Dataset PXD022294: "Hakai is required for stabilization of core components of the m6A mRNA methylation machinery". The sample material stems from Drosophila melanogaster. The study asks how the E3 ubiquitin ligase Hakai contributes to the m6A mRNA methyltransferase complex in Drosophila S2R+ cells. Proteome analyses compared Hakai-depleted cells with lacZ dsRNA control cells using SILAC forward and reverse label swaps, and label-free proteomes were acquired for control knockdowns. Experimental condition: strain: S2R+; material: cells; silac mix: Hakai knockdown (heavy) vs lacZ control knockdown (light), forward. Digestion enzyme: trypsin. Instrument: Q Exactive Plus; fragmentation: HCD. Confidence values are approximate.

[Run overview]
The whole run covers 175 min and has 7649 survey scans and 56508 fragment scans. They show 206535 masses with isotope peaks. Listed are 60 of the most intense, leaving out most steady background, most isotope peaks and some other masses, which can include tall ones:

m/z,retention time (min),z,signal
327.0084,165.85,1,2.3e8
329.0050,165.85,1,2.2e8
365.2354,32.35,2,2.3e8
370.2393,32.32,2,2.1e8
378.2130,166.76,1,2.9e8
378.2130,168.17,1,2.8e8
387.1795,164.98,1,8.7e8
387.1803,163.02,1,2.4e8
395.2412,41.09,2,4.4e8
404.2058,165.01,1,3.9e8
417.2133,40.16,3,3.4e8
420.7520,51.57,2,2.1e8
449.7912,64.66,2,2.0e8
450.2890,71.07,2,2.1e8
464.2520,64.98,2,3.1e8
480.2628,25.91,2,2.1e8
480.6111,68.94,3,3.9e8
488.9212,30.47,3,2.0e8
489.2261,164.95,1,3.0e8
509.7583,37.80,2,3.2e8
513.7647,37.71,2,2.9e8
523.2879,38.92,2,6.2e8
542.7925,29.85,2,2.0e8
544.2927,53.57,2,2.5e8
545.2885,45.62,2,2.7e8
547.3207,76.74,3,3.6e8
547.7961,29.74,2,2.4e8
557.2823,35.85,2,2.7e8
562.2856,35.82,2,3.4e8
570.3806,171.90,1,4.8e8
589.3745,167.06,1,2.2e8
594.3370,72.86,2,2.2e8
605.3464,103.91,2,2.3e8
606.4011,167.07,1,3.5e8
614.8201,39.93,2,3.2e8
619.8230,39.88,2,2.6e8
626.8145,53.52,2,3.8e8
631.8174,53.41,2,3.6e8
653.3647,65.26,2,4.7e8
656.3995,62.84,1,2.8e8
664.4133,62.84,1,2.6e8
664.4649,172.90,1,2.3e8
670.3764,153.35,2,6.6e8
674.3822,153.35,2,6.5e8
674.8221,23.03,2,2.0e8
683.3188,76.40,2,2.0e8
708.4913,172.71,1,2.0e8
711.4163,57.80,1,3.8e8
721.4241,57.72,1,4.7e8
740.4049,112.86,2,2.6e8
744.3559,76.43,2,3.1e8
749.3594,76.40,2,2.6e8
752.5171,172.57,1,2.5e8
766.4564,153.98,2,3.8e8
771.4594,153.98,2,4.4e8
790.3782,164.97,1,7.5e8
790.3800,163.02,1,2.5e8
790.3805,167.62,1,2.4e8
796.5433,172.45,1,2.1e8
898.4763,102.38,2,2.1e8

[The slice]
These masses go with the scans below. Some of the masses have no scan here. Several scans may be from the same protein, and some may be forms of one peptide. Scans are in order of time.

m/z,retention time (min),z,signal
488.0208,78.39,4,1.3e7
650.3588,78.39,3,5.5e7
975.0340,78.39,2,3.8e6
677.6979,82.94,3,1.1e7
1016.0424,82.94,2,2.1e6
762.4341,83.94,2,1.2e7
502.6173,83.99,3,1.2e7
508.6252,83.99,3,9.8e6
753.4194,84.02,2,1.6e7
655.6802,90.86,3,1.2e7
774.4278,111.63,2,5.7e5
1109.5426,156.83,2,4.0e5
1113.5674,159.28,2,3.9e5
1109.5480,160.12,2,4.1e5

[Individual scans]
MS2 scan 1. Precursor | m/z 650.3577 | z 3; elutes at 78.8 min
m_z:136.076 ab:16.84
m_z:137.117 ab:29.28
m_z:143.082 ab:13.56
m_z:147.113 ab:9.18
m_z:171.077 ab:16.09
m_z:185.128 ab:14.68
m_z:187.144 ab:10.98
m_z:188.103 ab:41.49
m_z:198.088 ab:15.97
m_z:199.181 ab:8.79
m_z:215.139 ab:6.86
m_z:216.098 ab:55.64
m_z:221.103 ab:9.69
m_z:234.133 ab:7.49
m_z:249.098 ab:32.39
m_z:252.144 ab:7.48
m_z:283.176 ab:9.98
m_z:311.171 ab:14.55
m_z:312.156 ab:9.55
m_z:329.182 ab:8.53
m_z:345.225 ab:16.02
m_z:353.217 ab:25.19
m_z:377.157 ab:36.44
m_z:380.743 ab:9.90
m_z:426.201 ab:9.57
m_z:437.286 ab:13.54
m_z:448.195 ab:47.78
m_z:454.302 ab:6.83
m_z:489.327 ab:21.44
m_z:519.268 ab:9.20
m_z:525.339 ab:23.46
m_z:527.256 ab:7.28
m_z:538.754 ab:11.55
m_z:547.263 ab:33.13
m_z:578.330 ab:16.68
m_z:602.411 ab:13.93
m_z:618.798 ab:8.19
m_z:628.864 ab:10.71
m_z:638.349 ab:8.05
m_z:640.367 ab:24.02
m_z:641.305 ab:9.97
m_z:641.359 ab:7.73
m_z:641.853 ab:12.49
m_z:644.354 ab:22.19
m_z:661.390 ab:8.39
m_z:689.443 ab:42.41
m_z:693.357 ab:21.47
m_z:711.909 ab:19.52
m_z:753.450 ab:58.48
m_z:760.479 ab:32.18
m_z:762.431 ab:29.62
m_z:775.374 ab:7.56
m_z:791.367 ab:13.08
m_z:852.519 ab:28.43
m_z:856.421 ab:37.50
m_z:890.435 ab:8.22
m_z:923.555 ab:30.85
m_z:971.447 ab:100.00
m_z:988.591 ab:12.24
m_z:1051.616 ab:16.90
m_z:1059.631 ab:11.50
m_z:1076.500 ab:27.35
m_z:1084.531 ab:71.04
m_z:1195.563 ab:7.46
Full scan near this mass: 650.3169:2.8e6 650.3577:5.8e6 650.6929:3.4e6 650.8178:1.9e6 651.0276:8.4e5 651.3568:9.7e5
Possible peptides:
1) SSDK[Label:13C(6)15N(2)]TTYVADLASLK[Label:13C(6)15N(2)]PAR[Label:13C(6)15N(4)] 0.99
Ions assigned: 185.128 y1, 353.217 y3, 489.327 y4, 602.411 y5, 689.443 y6, 345.225 y6 2+, 760.479 y7, 380.743 y7 2+, 437.286 y8 2+, 988.591 y9, 1059.631 y10, 661.390 y12 2+, 711.909 y13 2+, 762.431 y14 2+, 527.256 b5, 791.367 b7, 890.435 b8, 1076.500 b10, 538.754 b10 2+, 644.354 p-H2O 3+, 136.076 immonium Y

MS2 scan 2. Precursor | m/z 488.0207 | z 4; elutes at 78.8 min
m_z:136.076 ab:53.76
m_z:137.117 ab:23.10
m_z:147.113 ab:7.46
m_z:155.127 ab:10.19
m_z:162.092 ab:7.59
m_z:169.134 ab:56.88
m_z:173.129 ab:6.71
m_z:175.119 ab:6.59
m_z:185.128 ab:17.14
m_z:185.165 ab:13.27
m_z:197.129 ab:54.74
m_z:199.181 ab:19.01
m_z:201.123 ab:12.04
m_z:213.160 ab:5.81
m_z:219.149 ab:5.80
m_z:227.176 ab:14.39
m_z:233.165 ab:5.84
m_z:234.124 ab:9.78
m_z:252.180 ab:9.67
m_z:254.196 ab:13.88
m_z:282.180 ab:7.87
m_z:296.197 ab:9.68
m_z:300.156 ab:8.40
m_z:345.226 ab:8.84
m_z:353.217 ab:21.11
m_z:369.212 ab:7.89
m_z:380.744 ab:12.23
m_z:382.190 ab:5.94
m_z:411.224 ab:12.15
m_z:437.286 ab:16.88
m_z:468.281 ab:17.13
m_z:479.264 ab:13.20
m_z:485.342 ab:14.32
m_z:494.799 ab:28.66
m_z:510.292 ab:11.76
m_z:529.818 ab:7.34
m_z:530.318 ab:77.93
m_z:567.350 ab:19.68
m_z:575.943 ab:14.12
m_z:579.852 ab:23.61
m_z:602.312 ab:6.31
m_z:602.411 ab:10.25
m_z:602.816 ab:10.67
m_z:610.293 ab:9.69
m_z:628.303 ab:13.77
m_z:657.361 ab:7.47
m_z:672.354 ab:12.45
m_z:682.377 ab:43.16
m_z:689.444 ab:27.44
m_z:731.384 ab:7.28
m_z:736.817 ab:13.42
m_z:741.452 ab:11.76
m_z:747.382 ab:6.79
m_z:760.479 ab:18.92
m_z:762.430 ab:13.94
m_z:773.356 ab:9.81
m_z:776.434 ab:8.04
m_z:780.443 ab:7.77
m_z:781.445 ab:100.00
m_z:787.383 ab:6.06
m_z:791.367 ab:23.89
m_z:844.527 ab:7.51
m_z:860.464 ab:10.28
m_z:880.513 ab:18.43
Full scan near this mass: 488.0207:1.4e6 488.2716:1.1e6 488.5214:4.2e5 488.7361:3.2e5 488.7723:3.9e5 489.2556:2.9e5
Same neutral mass as scan 1, at another charge and at about the same time. The peaks in common include scan 1's y3, y5, y6, y6 2+, y7, y7 2+, y8 2+ and y14 2+.
Possible peptides:
1) SSDK[Label:13C(6)15N(2)]TTYVADLASLK[Label:13C(6)15N(2)]PAR[Label:13C(6)15N(4)] 0.99
Ions assigned: 185.128 y1, 353.217 y3, 602.411 y5, 689.444 y6, 345.226 y6 2+, 760.479 y7, 380.744 y7 2+, 437.286 y8 2+, 494.799 y9 2+, 530.318 y10 2+, 579.852 y11 2+, 762.430 y14 2+, 628.303 b6, 791.367 b7, 610.293 b6-H2O, 773.356 b7-H2O, 300.156 internal ADL, 136.076 immonium Y

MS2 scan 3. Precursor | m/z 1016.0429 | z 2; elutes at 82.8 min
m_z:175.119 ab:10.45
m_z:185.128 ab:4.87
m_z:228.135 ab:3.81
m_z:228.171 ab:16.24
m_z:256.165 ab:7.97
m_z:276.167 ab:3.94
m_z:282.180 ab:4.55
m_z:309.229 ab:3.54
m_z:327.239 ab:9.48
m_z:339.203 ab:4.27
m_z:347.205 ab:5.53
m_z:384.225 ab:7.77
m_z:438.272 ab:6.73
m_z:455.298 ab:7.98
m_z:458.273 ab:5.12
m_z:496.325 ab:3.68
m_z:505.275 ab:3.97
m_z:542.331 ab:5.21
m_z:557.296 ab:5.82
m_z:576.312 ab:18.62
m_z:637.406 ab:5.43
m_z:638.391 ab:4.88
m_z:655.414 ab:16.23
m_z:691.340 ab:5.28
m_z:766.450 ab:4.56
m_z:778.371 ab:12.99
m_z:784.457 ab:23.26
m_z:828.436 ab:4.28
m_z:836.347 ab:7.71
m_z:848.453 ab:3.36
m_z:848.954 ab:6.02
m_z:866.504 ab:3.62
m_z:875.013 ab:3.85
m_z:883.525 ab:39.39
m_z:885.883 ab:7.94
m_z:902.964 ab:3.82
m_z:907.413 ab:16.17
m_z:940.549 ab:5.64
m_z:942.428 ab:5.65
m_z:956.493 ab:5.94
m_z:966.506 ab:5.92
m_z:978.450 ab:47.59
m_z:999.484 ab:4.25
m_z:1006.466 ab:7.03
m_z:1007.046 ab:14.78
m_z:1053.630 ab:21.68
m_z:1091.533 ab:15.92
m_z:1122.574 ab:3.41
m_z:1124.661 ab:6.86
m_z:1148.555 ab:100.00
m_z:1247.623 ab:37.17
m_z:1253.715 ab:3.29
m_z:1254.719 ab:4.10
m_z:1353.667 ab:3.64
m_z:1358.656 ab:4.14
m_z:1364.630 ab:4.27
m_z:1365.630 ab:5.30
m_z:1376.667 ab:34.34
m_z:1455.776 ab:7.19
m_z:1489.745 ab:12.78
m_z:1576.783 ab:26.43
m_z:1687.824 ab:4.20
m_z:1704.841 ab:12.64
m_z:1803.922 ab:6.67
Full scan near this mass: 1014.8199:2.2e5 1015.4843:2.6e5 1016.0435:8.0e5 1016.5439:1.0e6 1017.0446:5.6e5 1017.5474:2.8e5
Possible peptides:
1) VKVQSLEVGIAESDASAATR 0.99
Ions assigned: 175.119 y1, 276.167 y2, 347.205 y3, 505.275 y5, 576.312 y6, 691.340 y7, 778.371 y8, 907.413 y9, 978.450 y10, 1091.533 y11, 1148.555 y12, 1247.623 y13, 1376.667 y14, 1489.745 y15, 1576.783 y16, 1704.841 y17, 1803.922 y18, 966.506 y19 2+, 228.171 b2, 327.239 b3, 455.298 b4, 542.331 b5, 655.414 b6, 784.457 b7, 883.525 b8, 940.549 b9, 1053.630 b10, 1124.661 b11, 1253.715 b12, 1455.776 b14, 1358.656 y14-H2O, 1687.824 y17-NH3, 309.229 b3-H2O, 438.272 b4-NH3, 637.406 b6-H2O, 638.391 b6-NH3, 766.450 b7-H2O, 866.504 b8-NH3, 185.128 internal IA, 228.135 internal VQ, 1254.719 b12 M+1

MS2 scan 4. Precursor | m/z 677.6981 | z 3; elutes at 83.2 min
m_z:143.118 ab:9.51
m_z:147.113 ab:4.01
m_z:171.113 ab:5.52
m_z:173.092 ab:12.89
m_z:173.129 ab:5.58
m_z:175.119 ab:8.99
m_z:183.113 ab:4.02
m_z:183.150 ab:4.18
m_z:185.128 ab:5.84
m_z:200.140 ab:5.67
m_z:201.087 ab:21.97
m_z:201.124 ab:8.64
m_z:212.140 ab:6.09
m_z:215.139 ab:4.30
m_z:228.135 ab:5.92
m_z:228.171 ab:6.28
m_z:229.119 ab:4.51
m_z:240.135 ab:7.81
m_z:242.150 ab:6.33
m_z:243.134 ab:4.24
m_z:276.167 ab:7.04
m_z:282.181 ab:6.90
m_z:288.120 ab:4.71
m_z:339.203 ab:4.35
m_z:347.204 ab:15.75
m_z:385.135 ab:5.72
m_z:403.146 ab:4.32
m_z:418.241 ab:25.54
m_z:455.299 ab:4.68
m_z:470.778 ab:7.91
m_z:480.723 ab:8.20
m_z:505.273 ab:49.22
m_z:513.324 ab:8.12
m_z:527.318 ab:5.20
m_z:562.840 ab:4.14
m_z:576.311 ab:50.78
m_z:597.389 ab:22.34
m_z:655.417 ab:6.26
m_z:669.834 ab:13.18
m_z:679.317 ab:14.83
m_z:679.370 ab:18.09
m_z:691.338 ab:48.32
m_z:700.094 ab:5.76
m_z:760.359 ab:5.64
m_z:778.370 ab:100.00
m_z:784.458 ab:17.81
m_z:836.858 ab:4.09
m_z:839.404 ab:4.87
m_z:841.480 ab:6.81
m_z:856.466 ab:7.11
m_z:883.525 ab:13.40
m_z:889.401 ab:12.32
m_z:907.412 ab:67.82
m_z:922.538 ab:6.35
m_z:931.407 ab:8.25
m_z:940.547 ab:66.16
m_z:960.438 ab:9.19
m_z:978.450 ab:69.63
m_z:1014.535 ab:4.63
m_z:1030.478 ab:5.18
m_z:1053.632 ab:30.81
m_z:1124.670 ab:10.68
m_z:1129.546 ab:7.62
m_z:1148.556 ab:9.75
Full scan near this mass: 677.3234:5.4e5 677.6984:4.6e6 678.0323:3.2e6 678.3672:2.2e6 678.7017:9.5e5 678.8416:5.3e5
The same neutral mass as scan 3, at another charge and at about the same time. Recurring here: scan 3's y3, y5, y6, y7, y8, y9, y10 and y12.
Possible peptides:
1) VKVQSLEVGIAESDASAATR 0.99
Ions assigned: 175.119 y1, 276.167 y2, 347.204 y3, 418.241 y4, 505.273 y5, 576.311 y6, 691.338 y7, 778.370 y8, 907.412 y9, 978.450 y10, 1148.556 y12, 228.171 b2, 455.299 b4, 655.417 b6, 784.458 b7, 883.525 b8, 940.547 b9, 470.778 b9 2+, 1053.632 b10, 527.318 b10 2+, 1124.670 b11, 562.840 b11 2+, 760.359 y8-H2O, 889.401 y9-H2O, 960.438 y10-H2O, 480.723 y10-H2O 2+, 922.538 b9-H2O, 143.118 internal GI-CO, 171.113 internal GI, 173.092 internal AT, 173.129 internal SL-CO, 183.113 internal SL-H2O, 185.128 internal IA, 200.140 internal VQ-CO, 201.087 internal AE, 201.124 internal SL, 215.139 internal LE-CO, 228.135 internal VQ, 229.119 internal EV, 242.150 internal GIA, 243.134 internal LE, 288.120 internal AES, 403.146 internal AESD

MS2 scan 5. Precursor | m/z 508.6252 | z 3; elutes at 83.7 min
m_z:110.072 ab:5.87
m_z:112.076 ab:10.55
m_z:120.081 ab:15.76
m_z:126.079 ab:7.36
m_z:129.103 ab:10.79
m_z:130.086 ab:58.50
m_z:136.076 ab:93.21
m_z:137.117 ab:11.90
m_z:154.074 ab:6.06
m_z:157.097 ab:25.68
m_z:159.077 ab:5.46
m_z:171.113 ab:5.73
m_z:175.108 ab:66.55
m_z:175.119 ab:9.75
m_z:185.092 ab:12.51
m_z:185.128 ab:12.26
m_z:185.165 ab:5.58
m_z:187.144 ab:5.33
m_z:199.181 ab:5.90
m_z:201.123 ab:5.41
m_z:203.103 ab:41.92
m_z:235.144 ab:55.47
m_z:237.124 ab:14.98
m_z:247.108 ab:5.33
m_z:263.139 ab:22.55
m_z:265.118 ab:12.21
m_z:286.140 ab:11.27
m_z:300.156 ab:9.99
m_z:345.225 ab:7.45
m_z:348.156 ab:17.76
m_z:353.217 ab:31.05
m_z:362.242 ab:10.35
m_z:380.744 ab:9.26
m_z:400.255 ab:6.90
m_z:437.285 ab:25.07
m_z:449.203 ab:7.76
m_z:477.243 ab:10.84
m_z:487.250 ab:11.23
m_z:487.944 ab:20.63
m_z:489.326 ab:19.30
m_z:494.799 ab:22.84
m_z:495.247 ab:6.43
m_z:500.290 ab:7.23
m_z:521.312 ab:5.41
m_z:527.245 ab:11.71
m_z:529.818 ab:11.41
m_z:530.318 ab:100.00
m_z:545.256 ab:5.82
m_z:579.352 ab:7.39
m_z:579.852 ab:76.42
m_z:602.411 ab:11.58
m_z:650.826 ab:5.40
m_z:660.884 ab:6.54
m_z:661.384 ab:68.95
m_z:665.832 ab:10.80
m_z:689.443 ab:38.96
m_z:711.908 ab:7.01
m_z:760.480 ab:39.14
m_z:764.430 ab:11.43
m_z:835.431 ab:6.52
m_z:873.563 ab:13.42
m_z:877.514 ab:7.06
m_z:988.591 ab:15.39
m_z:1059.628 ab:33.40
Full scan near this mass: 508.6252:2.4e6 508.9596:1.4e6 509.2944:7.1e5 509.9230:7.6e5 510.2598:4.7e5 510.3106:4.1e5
Compared with scan 1, this peptide measures about 425.20 Da lighter. Recurring here: scan 1's y6 2+, y7, y7 2+, y8 2+, y9, y10, y12 2+ and y13 2+.
Possible peptides:
1) TTYVADLASLK[Label:13C(6)15N(2)]PAR[Label:13C(6)15N(4)] 0.99
Ions assigned: 185.128 y1, 353.217 y3, 489.326 y4, 602.411 y5, 689.443 y6, 345.225 y6 2+, 760.480 y7, 380.744 y7 2+, 873.563 y8, 437.285 y8 2+, 988.591 y9, 494.799 y9 2+, 1059.628 y10, 530.318 y10 2+, 579.852 y11 2+, 661.384 y12 2+, 711.908 y13 2+, 203.103 b2, 521.312 y10-H2O 2+, 185.092 b2-H2O, 348.156 b3-H2O, 175.108 a2, 159.077 internal AS, 171.113 internal VA, 201.123 internal SL, 235.144 internal YV-CO, 237.124 internal TY-CO, 247.108 internal TY-H2O, 263.139 internal YV, 265.118 internal TY, 286.140 internal VAD, 300.156 internal ADL, 449.203 internal YVAD, 136.076 immonium Y

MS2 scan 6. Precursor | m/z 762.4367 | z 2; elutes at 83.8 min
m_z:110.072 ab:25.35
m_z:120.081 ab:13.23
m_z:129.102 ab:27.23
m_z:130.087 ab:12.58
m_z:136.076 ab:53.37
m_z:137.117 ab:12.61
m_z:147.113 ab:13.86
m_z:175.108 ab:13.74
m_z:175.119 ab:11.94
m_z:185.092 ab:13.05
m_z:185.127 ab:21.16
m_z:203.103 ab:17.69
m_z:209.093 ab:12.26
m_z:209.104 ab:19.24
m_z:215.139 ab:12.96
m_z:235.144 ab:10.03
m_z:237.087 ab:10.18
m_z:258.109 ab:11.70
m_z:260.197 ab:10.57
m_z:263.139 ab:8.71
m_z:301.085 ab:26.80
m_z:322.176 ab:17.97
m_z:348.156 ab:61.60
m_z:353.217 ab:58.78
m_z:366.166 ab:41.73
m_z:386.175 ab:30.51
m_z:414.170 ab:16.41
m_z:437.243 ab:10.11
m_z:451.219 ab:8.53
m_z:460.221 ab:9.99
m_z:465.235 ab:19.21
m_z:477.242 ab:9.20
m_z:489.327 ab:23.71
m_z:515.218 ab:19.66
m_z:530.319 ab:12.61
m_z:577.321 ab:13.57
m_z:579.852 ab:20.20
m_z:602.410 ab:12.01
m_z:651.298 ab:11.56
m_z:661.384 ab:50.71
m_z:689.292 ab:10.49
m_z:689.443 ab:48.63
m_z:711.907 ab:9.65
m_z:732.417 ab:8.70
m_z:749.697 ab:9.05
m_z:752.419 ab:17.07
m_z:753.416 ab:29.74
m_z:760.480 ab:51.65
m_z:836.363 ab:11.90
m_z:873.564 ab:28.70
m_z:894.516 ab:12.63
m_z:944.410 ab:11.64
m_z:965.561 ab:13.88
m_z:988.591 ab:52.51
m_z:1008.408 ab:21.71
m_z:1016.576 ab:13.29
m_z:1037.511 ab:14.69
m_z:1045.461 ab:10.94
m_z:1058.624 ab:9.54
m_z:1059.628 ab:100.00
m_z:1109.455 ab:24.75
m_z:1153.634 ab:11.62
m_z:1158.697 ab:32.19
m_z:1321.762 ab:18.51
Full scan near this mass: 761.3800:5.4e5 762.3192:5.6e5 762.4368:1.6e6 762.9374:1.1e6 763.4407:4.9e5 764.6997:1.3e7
The same neutral mass as scan 5, at another charge and at about the same time. Shared peaks include that scan's y7, y8, y9, y10, y10 2+, y11 2+, y12 2+ and y13 2+.
Possible peptides:
1) TTYVADLASLK[Label:13C(6)15N(2)]PAR[Label:13C(6)15N(4)] 0.99
Ions assigned: 185.127 y1, 353.217 y3, 489.327 y4, 602.410 y5, 689.443 y6, 760.480 y7, 873.564 y8, 988.591 y9, 1059.628 y10, 530.319 y10 2+, 1158.697 y11, 579.852 y11 2+, 1321.762 y12, 661.384 y12 2+, 711.907 y13 2+, 203.103 b2, 366.166 b3, 465.235 b4, 651.298 b6, 185.092 b2-H2O, 348.156 b3-H2O, 1153.634 b11-H2O, 577.321 b11-H2O 2+, 175.108 a2, 437.243 a4, 235.144 internal YV-CO, 263.139 internal YV, 136.076 immonium Y

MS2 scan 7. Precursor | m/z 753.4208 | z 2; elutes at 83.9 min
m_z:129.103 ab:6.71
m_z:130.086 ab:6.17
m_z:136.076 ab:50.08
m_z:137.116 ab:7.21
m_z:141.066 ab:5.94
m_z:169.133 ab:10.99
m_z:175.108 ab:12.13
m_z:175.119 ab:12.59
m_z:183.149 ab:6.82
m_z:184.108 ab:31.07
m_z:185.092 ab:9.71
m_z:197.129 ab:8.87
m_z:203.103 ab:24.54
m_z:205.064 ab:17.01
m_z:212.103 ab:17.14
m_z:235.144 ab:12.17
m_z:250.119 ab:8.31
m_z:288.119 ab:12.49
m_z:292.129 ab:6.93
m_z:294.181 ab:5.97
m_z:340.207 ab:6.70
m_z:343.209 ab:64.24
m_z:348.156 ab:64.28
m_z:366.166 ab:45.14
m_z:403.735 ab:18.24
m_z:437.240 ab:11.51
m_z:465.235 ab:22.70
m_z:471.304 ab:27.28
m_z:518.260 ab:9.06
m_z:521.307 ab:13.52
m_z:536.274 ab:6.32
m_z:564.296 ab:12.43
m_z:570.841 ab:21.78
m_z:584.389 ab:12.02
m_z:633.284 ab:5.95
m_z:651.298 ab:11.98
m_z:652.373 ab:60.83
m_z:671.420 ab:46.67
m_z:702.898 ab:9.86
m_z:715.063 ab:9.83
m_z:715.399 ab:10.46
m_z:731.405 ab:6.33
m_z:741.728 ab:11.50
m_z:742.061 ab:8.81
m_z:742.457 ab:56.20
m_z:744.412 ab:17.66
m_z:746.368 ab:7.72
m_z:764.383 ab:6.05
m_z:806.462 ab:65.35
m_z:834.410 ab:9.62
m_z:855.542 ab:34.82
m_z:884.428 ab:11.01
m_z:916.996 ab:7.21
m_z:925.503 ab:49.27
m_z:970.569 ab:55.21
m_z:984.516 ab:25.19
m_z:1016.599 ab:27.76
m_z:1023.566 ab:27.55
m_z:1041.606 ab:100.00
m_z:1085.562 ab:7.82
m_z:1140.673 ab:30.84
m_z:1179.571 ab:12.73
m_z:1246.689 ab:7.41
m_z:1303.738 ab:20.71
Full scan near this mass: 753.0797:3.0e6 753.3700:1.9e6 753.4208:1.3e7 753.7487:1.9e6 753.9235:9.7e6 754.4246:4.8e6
Against scan 5, the neutral mass is about 18.03 Da lighter. The peaks in common include scan 5's b2. Shifted by that mass: scan 5's y4 to 471.304, y5 to 584.389, y6 to 671.420, y7 to 742.457, y8 to 855.542.
Possible peptides:
1) TTYVADLASLKPAR 0.99
Ions assigned: 175.119 y1, 343.209 y3, 471.304 y4, 584.389 y5, 671.420 y6, 742.457 y7, 855.542 y8, 970.569 y9, 1041.606 y10, 521.307 y10 2+, 1140.673 y11, 570.841 y11 2+, 1303.738 y12, 652.373 y12 2+, 702.898 y13 2+, 203.103 b2, 366.166 b3, 465.235 b4, 536.274 b5, 651.298 b6, 764.383 b7, 185.092 b2-H2O, 348.156 b3-H2O, 518.260 b5-H2O, 633.284 b6-H2O, 746.368 b7-H2O, 175.108 a2, 437.240 a4, 744.412 p-H2O 2+, 136.076 immonium Y

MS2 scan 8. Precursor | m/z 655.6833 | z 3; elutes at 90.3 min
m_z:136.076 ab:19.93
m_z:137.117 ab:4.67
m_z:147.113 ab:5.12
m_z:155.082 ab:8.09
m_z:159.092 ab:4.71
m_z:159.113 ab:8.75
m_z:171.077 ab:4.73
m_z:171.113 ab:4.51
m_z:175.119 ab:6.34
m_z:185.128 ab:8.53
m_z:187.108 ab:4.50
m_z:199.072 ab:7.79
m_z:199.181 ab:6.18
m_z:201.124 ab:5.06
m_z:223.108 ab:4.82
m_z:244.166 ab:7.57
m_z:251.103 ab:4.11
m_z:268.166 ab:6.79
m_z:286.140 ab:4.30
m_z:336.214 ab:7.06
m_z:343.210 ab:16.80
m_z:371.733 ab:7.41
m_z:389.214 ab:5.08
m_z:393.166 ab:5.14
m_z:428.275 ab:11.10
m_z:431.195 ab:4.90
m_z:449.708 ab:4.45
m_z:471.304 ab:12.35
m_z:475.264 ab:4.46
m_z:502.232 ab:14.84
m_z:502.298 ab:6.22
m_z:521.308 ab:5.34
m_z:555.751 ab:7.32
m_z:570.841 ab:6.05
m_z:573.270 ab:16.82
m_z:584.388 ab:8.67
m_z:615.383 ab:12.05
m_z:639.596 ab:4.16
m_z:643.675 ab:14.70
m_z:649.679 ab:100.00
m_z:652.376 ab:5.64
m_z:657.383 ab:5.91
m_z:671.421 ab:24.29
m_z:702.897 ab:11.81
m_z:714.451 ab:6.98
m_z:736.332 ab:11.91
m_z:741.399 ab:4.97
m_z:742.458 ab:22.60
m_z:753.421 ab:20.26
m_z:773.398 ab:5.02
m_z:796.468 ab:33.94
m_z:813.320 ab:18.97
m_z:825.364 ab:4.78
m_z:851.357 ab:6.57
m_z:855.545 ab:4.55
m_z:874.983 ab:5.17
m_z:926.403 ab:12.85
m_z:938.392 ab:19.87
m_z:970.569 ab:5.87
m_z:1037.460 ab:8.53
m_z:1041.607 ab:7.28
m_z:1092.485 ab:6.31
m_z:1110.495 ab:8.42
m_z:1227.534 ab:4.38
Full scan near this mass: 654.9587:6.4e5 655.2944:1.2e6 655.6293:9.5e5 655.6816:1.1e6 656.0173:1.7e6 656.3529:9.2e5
Against scan 7, the neutral mass is about 459.20 Da heavier. Recurring here: that scan's y7, y8, y9, y10, y10 2+, y11 2+, y12 2+ and y13 2+. Shifted by that mass: scan 7's b3 to 825.364 (b7 here), b6 to 1110.495 (b10 here).
Possible peptides:
1) [Acetyl]-SSDKTTYVADLASLKPAR 0.85
2) something else 0.15
Ions assigned: 175.119 y1, 343.210 y3, 471.304 y4, 584.388 y5, 671.421 y6, 336.214 y6 2+, 742.458 y7, 371.733 y7 2+, 855.545 y8, 428.275 y8 2+, 970.569 y9, 1041.607 y10, 521.308 y10 2+, 570.841 y11 2+, 652.376 y12 2+, 702.897 y13 2+, 753.421 y14 2+, 874.983 y16 2+, 825.364 b7, 1110.495 b10, 555.751 b10 2+, 199.072 b2-H2O, 1092.485 b10-H2O, 649.679 p-H2O 3+, 171.113 internal VA, 185.128 internal LA, 201.124 internal SL, 286.140 internal VAD, 136.076 immonium Y

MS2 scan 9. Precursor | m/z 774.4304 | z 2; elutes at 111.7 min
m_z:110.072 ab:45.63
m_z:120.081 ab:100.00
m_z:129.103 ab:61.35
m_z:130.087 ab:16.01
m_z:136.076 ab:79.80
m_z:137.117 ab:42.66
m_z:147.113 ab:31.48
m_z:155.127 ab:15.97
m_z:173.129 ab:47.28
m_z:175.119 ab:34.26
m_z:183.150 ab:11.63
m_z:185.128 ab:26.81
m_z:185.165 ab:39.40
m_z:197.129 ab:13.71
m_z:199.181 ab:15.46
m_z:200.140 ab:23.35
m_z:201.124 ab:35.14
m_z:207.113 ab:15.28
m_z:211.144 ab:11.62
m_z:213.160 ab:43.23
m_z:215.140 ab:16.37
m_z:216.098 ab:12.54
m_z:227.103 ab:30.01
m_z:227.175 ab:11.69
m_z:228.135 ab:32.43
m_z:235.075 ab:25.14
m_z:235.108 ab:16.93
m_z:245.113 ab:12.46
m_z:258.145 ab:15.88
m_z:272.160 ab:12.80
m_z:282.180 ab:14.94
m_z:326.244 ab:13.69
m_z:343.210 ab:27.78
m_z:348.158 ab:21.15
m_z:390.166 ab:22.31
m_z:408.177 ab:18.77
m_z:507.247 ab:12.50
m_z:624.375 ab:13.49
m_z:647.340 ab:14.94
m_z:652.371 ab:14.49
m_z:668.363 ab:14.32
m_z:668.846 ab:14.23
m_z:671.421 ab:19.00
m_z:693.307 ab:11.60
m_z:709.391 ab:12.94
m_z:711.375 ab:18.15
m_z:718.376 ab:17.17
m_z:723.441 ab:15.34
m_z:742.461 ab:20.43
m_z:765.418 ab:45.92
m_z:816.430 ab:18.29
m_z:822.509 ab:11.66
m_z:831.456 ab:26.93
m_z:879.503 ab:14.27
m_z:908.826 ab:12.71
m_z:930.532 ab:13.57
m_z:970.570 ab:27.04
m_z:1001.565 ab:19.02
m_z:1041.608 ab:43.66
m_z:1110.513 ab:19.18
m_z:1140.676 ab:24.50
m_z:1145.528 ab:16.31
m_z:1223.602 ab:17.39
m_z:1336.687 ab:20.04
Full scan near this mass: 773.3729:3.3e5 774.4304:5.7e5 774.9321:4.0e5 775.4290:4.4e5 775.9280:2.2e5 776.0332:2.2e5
Relative to scan 7, the neutral mass is about 42.02 Da heavier. Shared peaks include that scan's y1, y3, y6, y7, y9, y10, y11 and y12 2+. Shifted by that mass: that scan's b3 to 408.177, b4 to 507.247, b6 to 693.307.
Possible peptides:
1) [Acetyl]-TTYVADLASLKPAR 0.75
2) something else 0.25
Ions assigned: 175.119 y1, 343.210 y3, 671.421 y6, 742.461 y7, 970.570 y9, 1041.608 y10, 1140.676 y11, 652.371 y12 2+, 245.113 b2, 408.177 b3, 507.247 b4, 693.307 b6, 227.103 b2-H2O, 390.166 b3-H2O, 765.418 p-H2O 2+, 272.160 internal LAS, 136.076 immonium Y

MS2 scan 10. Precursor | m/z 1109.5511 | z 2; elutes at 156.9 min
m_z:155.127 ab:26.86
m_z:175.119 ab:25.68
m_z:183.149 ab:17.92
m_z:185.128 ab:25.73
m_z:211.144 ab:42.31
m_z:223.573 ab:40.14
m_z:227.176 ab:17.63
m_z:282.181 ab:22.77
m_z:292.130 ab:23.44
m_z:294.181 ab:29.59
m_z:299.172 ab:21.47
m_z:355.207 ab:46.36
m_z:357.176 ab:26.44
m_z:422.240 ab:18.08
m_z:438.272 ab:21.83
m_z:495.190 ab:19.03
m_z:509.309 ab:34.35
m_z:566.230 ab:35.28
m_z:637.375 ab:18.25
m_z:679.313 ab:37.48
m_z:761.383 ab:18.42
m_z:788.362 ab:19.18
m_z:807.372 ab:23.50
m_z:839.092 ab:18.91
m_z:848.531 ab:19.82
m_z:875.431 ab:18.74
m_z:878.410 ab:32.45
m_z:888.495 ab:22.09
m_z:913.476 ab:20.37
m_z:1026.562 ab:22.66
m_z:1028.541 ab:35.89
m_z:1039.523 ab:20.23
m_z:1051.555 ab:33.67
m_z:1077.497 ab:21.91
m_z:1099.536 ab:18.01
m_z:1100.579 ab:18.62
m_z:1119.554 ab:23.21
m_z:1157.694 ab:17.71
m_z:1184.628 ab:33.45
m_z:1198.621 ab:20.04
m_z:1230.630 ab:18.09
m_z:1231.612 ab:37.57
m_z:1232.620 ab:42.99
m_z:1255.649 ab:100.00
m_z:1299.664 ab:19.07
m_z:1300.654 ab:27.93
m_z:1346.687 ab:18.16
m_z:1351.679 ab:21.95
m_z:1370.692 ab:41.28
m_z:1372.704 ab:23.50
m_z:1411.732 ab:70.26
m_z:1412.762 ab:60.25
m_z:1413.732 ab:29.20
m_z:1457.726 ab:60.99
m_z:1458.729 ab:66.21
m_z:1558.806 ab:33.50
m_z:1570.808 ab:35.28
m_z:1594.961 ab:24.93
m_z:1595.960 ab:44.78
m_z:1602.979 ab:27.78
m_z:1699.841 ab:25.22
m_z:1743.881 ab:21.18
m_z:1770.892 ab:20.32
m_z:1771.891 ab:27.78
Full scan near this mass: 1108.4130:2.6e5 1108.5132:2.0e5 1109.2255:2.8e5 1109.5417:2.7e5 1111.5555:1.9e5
Possible peptides:
1) GVYQAELSADGVYTQTLQFK 0.90
Ions assigned: 294.181 y2, 422.240 y3, 1028.541 y8, 1184.628 y10, 1299.664 y11, 1370.692 y12, 1457.726 y13, 1570.808 y14, 1699.841 y15, 1770.892 y16, 761.383 b7, 1458.729 y13 M+1, 1771.891 y16 M+1

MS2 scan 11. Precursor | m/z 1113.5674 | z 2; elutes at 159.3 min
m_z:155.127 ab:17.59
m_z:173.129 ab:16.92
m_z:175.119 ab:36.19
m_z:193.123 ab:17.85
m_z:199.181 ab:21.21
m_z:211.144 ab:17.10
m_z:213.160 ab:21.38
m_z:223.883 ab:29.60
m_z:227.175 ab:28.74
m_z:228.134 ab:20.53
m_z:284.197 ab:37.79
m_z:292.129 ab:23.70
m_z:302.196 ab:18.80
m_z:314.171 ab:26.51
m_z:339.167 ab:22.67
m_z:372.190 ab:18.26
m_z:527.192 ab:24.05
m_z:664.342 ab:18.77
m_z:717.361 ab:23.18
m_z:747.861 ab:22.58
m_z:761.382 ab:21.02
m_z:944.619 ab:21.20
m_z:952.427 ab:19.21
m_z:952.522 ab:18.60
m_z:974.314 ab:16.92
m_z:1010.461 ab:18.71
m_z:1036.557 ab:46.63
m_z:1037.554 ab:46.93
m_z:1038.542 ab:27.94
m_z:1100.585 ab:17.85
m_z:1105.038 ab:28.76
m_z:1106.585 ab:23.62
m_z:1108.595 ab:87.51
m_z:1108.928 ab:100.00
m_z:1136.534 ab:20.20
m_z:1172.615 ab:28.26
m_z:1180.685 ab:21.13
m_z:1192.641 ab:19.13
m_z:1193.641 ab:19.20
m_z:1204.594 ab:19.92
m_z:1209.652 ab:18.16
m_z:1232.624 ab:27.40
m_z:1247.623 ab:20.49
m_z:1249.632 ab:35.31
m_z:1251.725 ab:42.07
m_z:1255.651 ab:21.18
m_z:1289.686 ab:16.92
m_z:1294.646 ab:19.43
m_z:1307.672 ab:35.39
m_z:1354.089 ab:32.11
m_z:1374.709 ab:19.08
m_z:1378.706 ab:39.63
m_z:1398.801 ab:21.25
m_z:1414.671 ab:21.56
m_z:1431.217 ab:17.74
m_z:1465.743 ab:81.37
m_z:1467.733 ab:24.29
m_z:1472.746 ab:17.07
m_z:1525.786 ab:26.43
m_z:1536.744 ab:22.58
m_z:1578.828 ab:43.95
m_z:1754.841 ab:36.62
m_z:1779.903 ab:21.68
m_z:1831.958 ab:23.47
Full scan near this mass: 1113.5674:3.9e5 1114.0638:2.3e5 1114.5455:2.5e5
Relative to scan 10, this peptide measures about 8.03 Da heavier. The peaks in common include that scan's b7. Shifted by that mass: scan 10's y8 to 1036.557, y10 to 1192.641, y11 to 1307.672, y12 to 1378.706, y13 to 1465.743.
Possible peptides:
1) GVYQAELSADGVYTQTLQFK[Label:13C(6)15N(2)] 0.90
Ions assigned: 155.127 y1, 302.196 y2, 1036.557 y8, 1192.641 y10, 1307.672 y11, 1378.706 y12, 1465.743 y13, 1578.828 y14, 761.382 b7, 314.171 internal AEL, 1037.554 y8 M+1, 1193.641 y10 M+1

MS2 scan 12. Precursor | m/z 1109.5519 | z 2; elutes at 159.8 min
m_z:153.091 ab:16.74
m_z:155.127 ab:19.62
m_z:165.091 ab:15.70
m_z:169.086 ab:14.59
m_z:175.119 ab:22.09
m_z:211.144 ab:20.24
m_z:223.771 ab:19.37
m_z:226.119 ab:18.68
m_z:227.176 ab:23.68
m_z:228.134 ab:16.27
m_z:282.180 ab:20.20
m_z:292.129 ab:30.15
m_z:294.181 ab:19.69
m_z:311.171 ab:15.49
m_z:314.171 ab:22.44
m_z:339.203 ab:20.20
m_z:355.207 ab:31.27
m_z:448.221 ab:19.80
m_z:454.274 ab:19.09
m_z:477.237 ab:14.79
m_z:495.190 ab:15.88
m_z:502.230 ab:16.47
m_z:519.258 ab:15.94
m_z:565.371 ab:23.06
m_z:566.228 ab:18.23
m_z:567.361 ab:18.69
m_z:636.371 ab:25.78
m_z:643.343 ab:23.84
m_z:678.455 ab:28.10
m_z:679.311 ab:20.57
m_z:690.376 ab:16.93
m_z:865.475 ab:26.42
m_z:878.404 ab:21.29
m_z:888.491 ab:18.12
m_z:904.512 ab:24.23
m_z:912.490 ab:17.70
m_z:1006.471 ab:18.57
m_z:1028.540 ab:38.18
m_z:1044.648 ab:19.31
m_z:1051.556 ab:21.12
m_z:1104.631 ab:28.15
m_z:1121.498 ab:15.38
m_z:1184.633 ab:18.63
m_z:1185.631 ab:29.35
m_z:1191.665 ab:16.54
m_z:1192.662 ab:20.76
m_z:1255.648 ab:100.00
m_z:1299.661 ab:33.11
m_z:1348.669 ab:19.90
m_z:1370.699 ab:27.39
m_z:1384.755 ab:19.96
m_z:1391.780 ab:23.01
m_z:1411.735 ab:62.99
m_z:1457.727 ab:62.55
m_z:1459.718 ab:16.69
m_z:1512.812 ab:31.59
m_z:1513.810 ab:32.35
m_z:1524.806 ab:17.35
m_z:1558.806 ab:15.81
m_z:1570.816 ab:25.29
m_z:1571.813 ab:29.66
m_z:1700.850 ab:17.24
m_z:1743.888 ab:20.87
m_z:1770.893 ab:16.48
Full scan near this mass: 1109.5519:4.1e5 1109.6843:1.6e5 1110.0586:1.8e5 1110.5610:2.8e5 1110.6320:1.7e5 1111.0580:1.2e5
Same precursor as scan 10, but 3 min later. Shared peaks include scan 10's y2, y8, y10, y11, y12, y13, y14 and y16.
Possible peptides:
1) GVYQAELSADGVYTQTLQFK 0.90
Ions assigned: 294.181 y2, 636.371 y5, 865.475 y7, 1028.540 y8, 1184.633 y10, 1299.661 y11, 1370.699 y12, 1457.727 y13, 1570.816 y14, 1770.893 y16, 448.221 b4, 519.258 b5, 502.230 b5-NH3, 314.171 internal AEL, 1571.813 y14 M+1

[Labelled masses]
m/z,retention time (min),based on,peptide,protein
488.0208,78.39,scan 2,SSDK[Label:13C(6)15N(2)]TTYVADLASLK[Label:13C(6)15N(2)]PAR[Label:13C(6)15N(4)],OstDelta
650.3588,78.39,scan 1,SSDK[Label:13C(6)15N(2)]TTYVADLASLK[Label:13C(6)15N(2)]PAR[Label:13C(6)15N(4)],OstDelta
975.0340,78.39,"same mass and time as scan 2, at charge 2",SSDK[Label:13C(6)15N(2)]TTYVADLASLK[Label:13C(6)15N(2)]PAR[Label:13C(6)15N(4)],OstDelta
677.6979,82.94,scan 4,VKVQSLEVGIAESDASAATR,OstDelta
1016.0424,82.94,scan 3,VKVQSLEVGIAESDASAATR,OstDelta
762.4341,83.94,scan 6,TTYVADLASLK[Label:13C(6)15N(2)]PAR[Label:13C(6)15N(4)],OstDelta
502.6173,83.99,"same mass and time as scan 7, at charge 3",TTYVADLASLKPAR,OstDelta
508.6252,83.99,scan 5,TTYVADLASLK[Label:13C(6)15N(2)]PAR[Label:13C(6)15N(4)],OstDelta
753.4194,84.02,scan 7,TTYVADLASLKPAR,OstDelta
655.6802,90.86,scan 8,[Acetyl]-SSDKTTYVADLASLKPAR,OstDelta
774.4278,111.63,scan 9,[Acetyl]-TTYVADLASLKPAR (uncertain),"OstDelta, if the peptide is right"
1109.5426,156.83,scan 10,GVYQAELSADGVYTQTLQFK,OstDelta
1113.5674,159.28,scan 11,GVYQAELSADGVYTQTLQFK[Label:13C(6)15N(2)],OstDelta
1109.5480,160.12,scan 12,GVYQAELSADGVYTQTLQFK,OstDelta

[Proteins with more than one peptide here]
- Scans 1, 2, 3, 4, 5, 6, 7, 8, 10, 11 and 12: 4 peptides of Dolichyl-diphosphooligosaccharide--protein glycosyltransferase subunit 2 (OstDelta, Q7K110). These scans cover residues 333-370 and 375-394 of its 634 residues. Scan 9 may belong here too.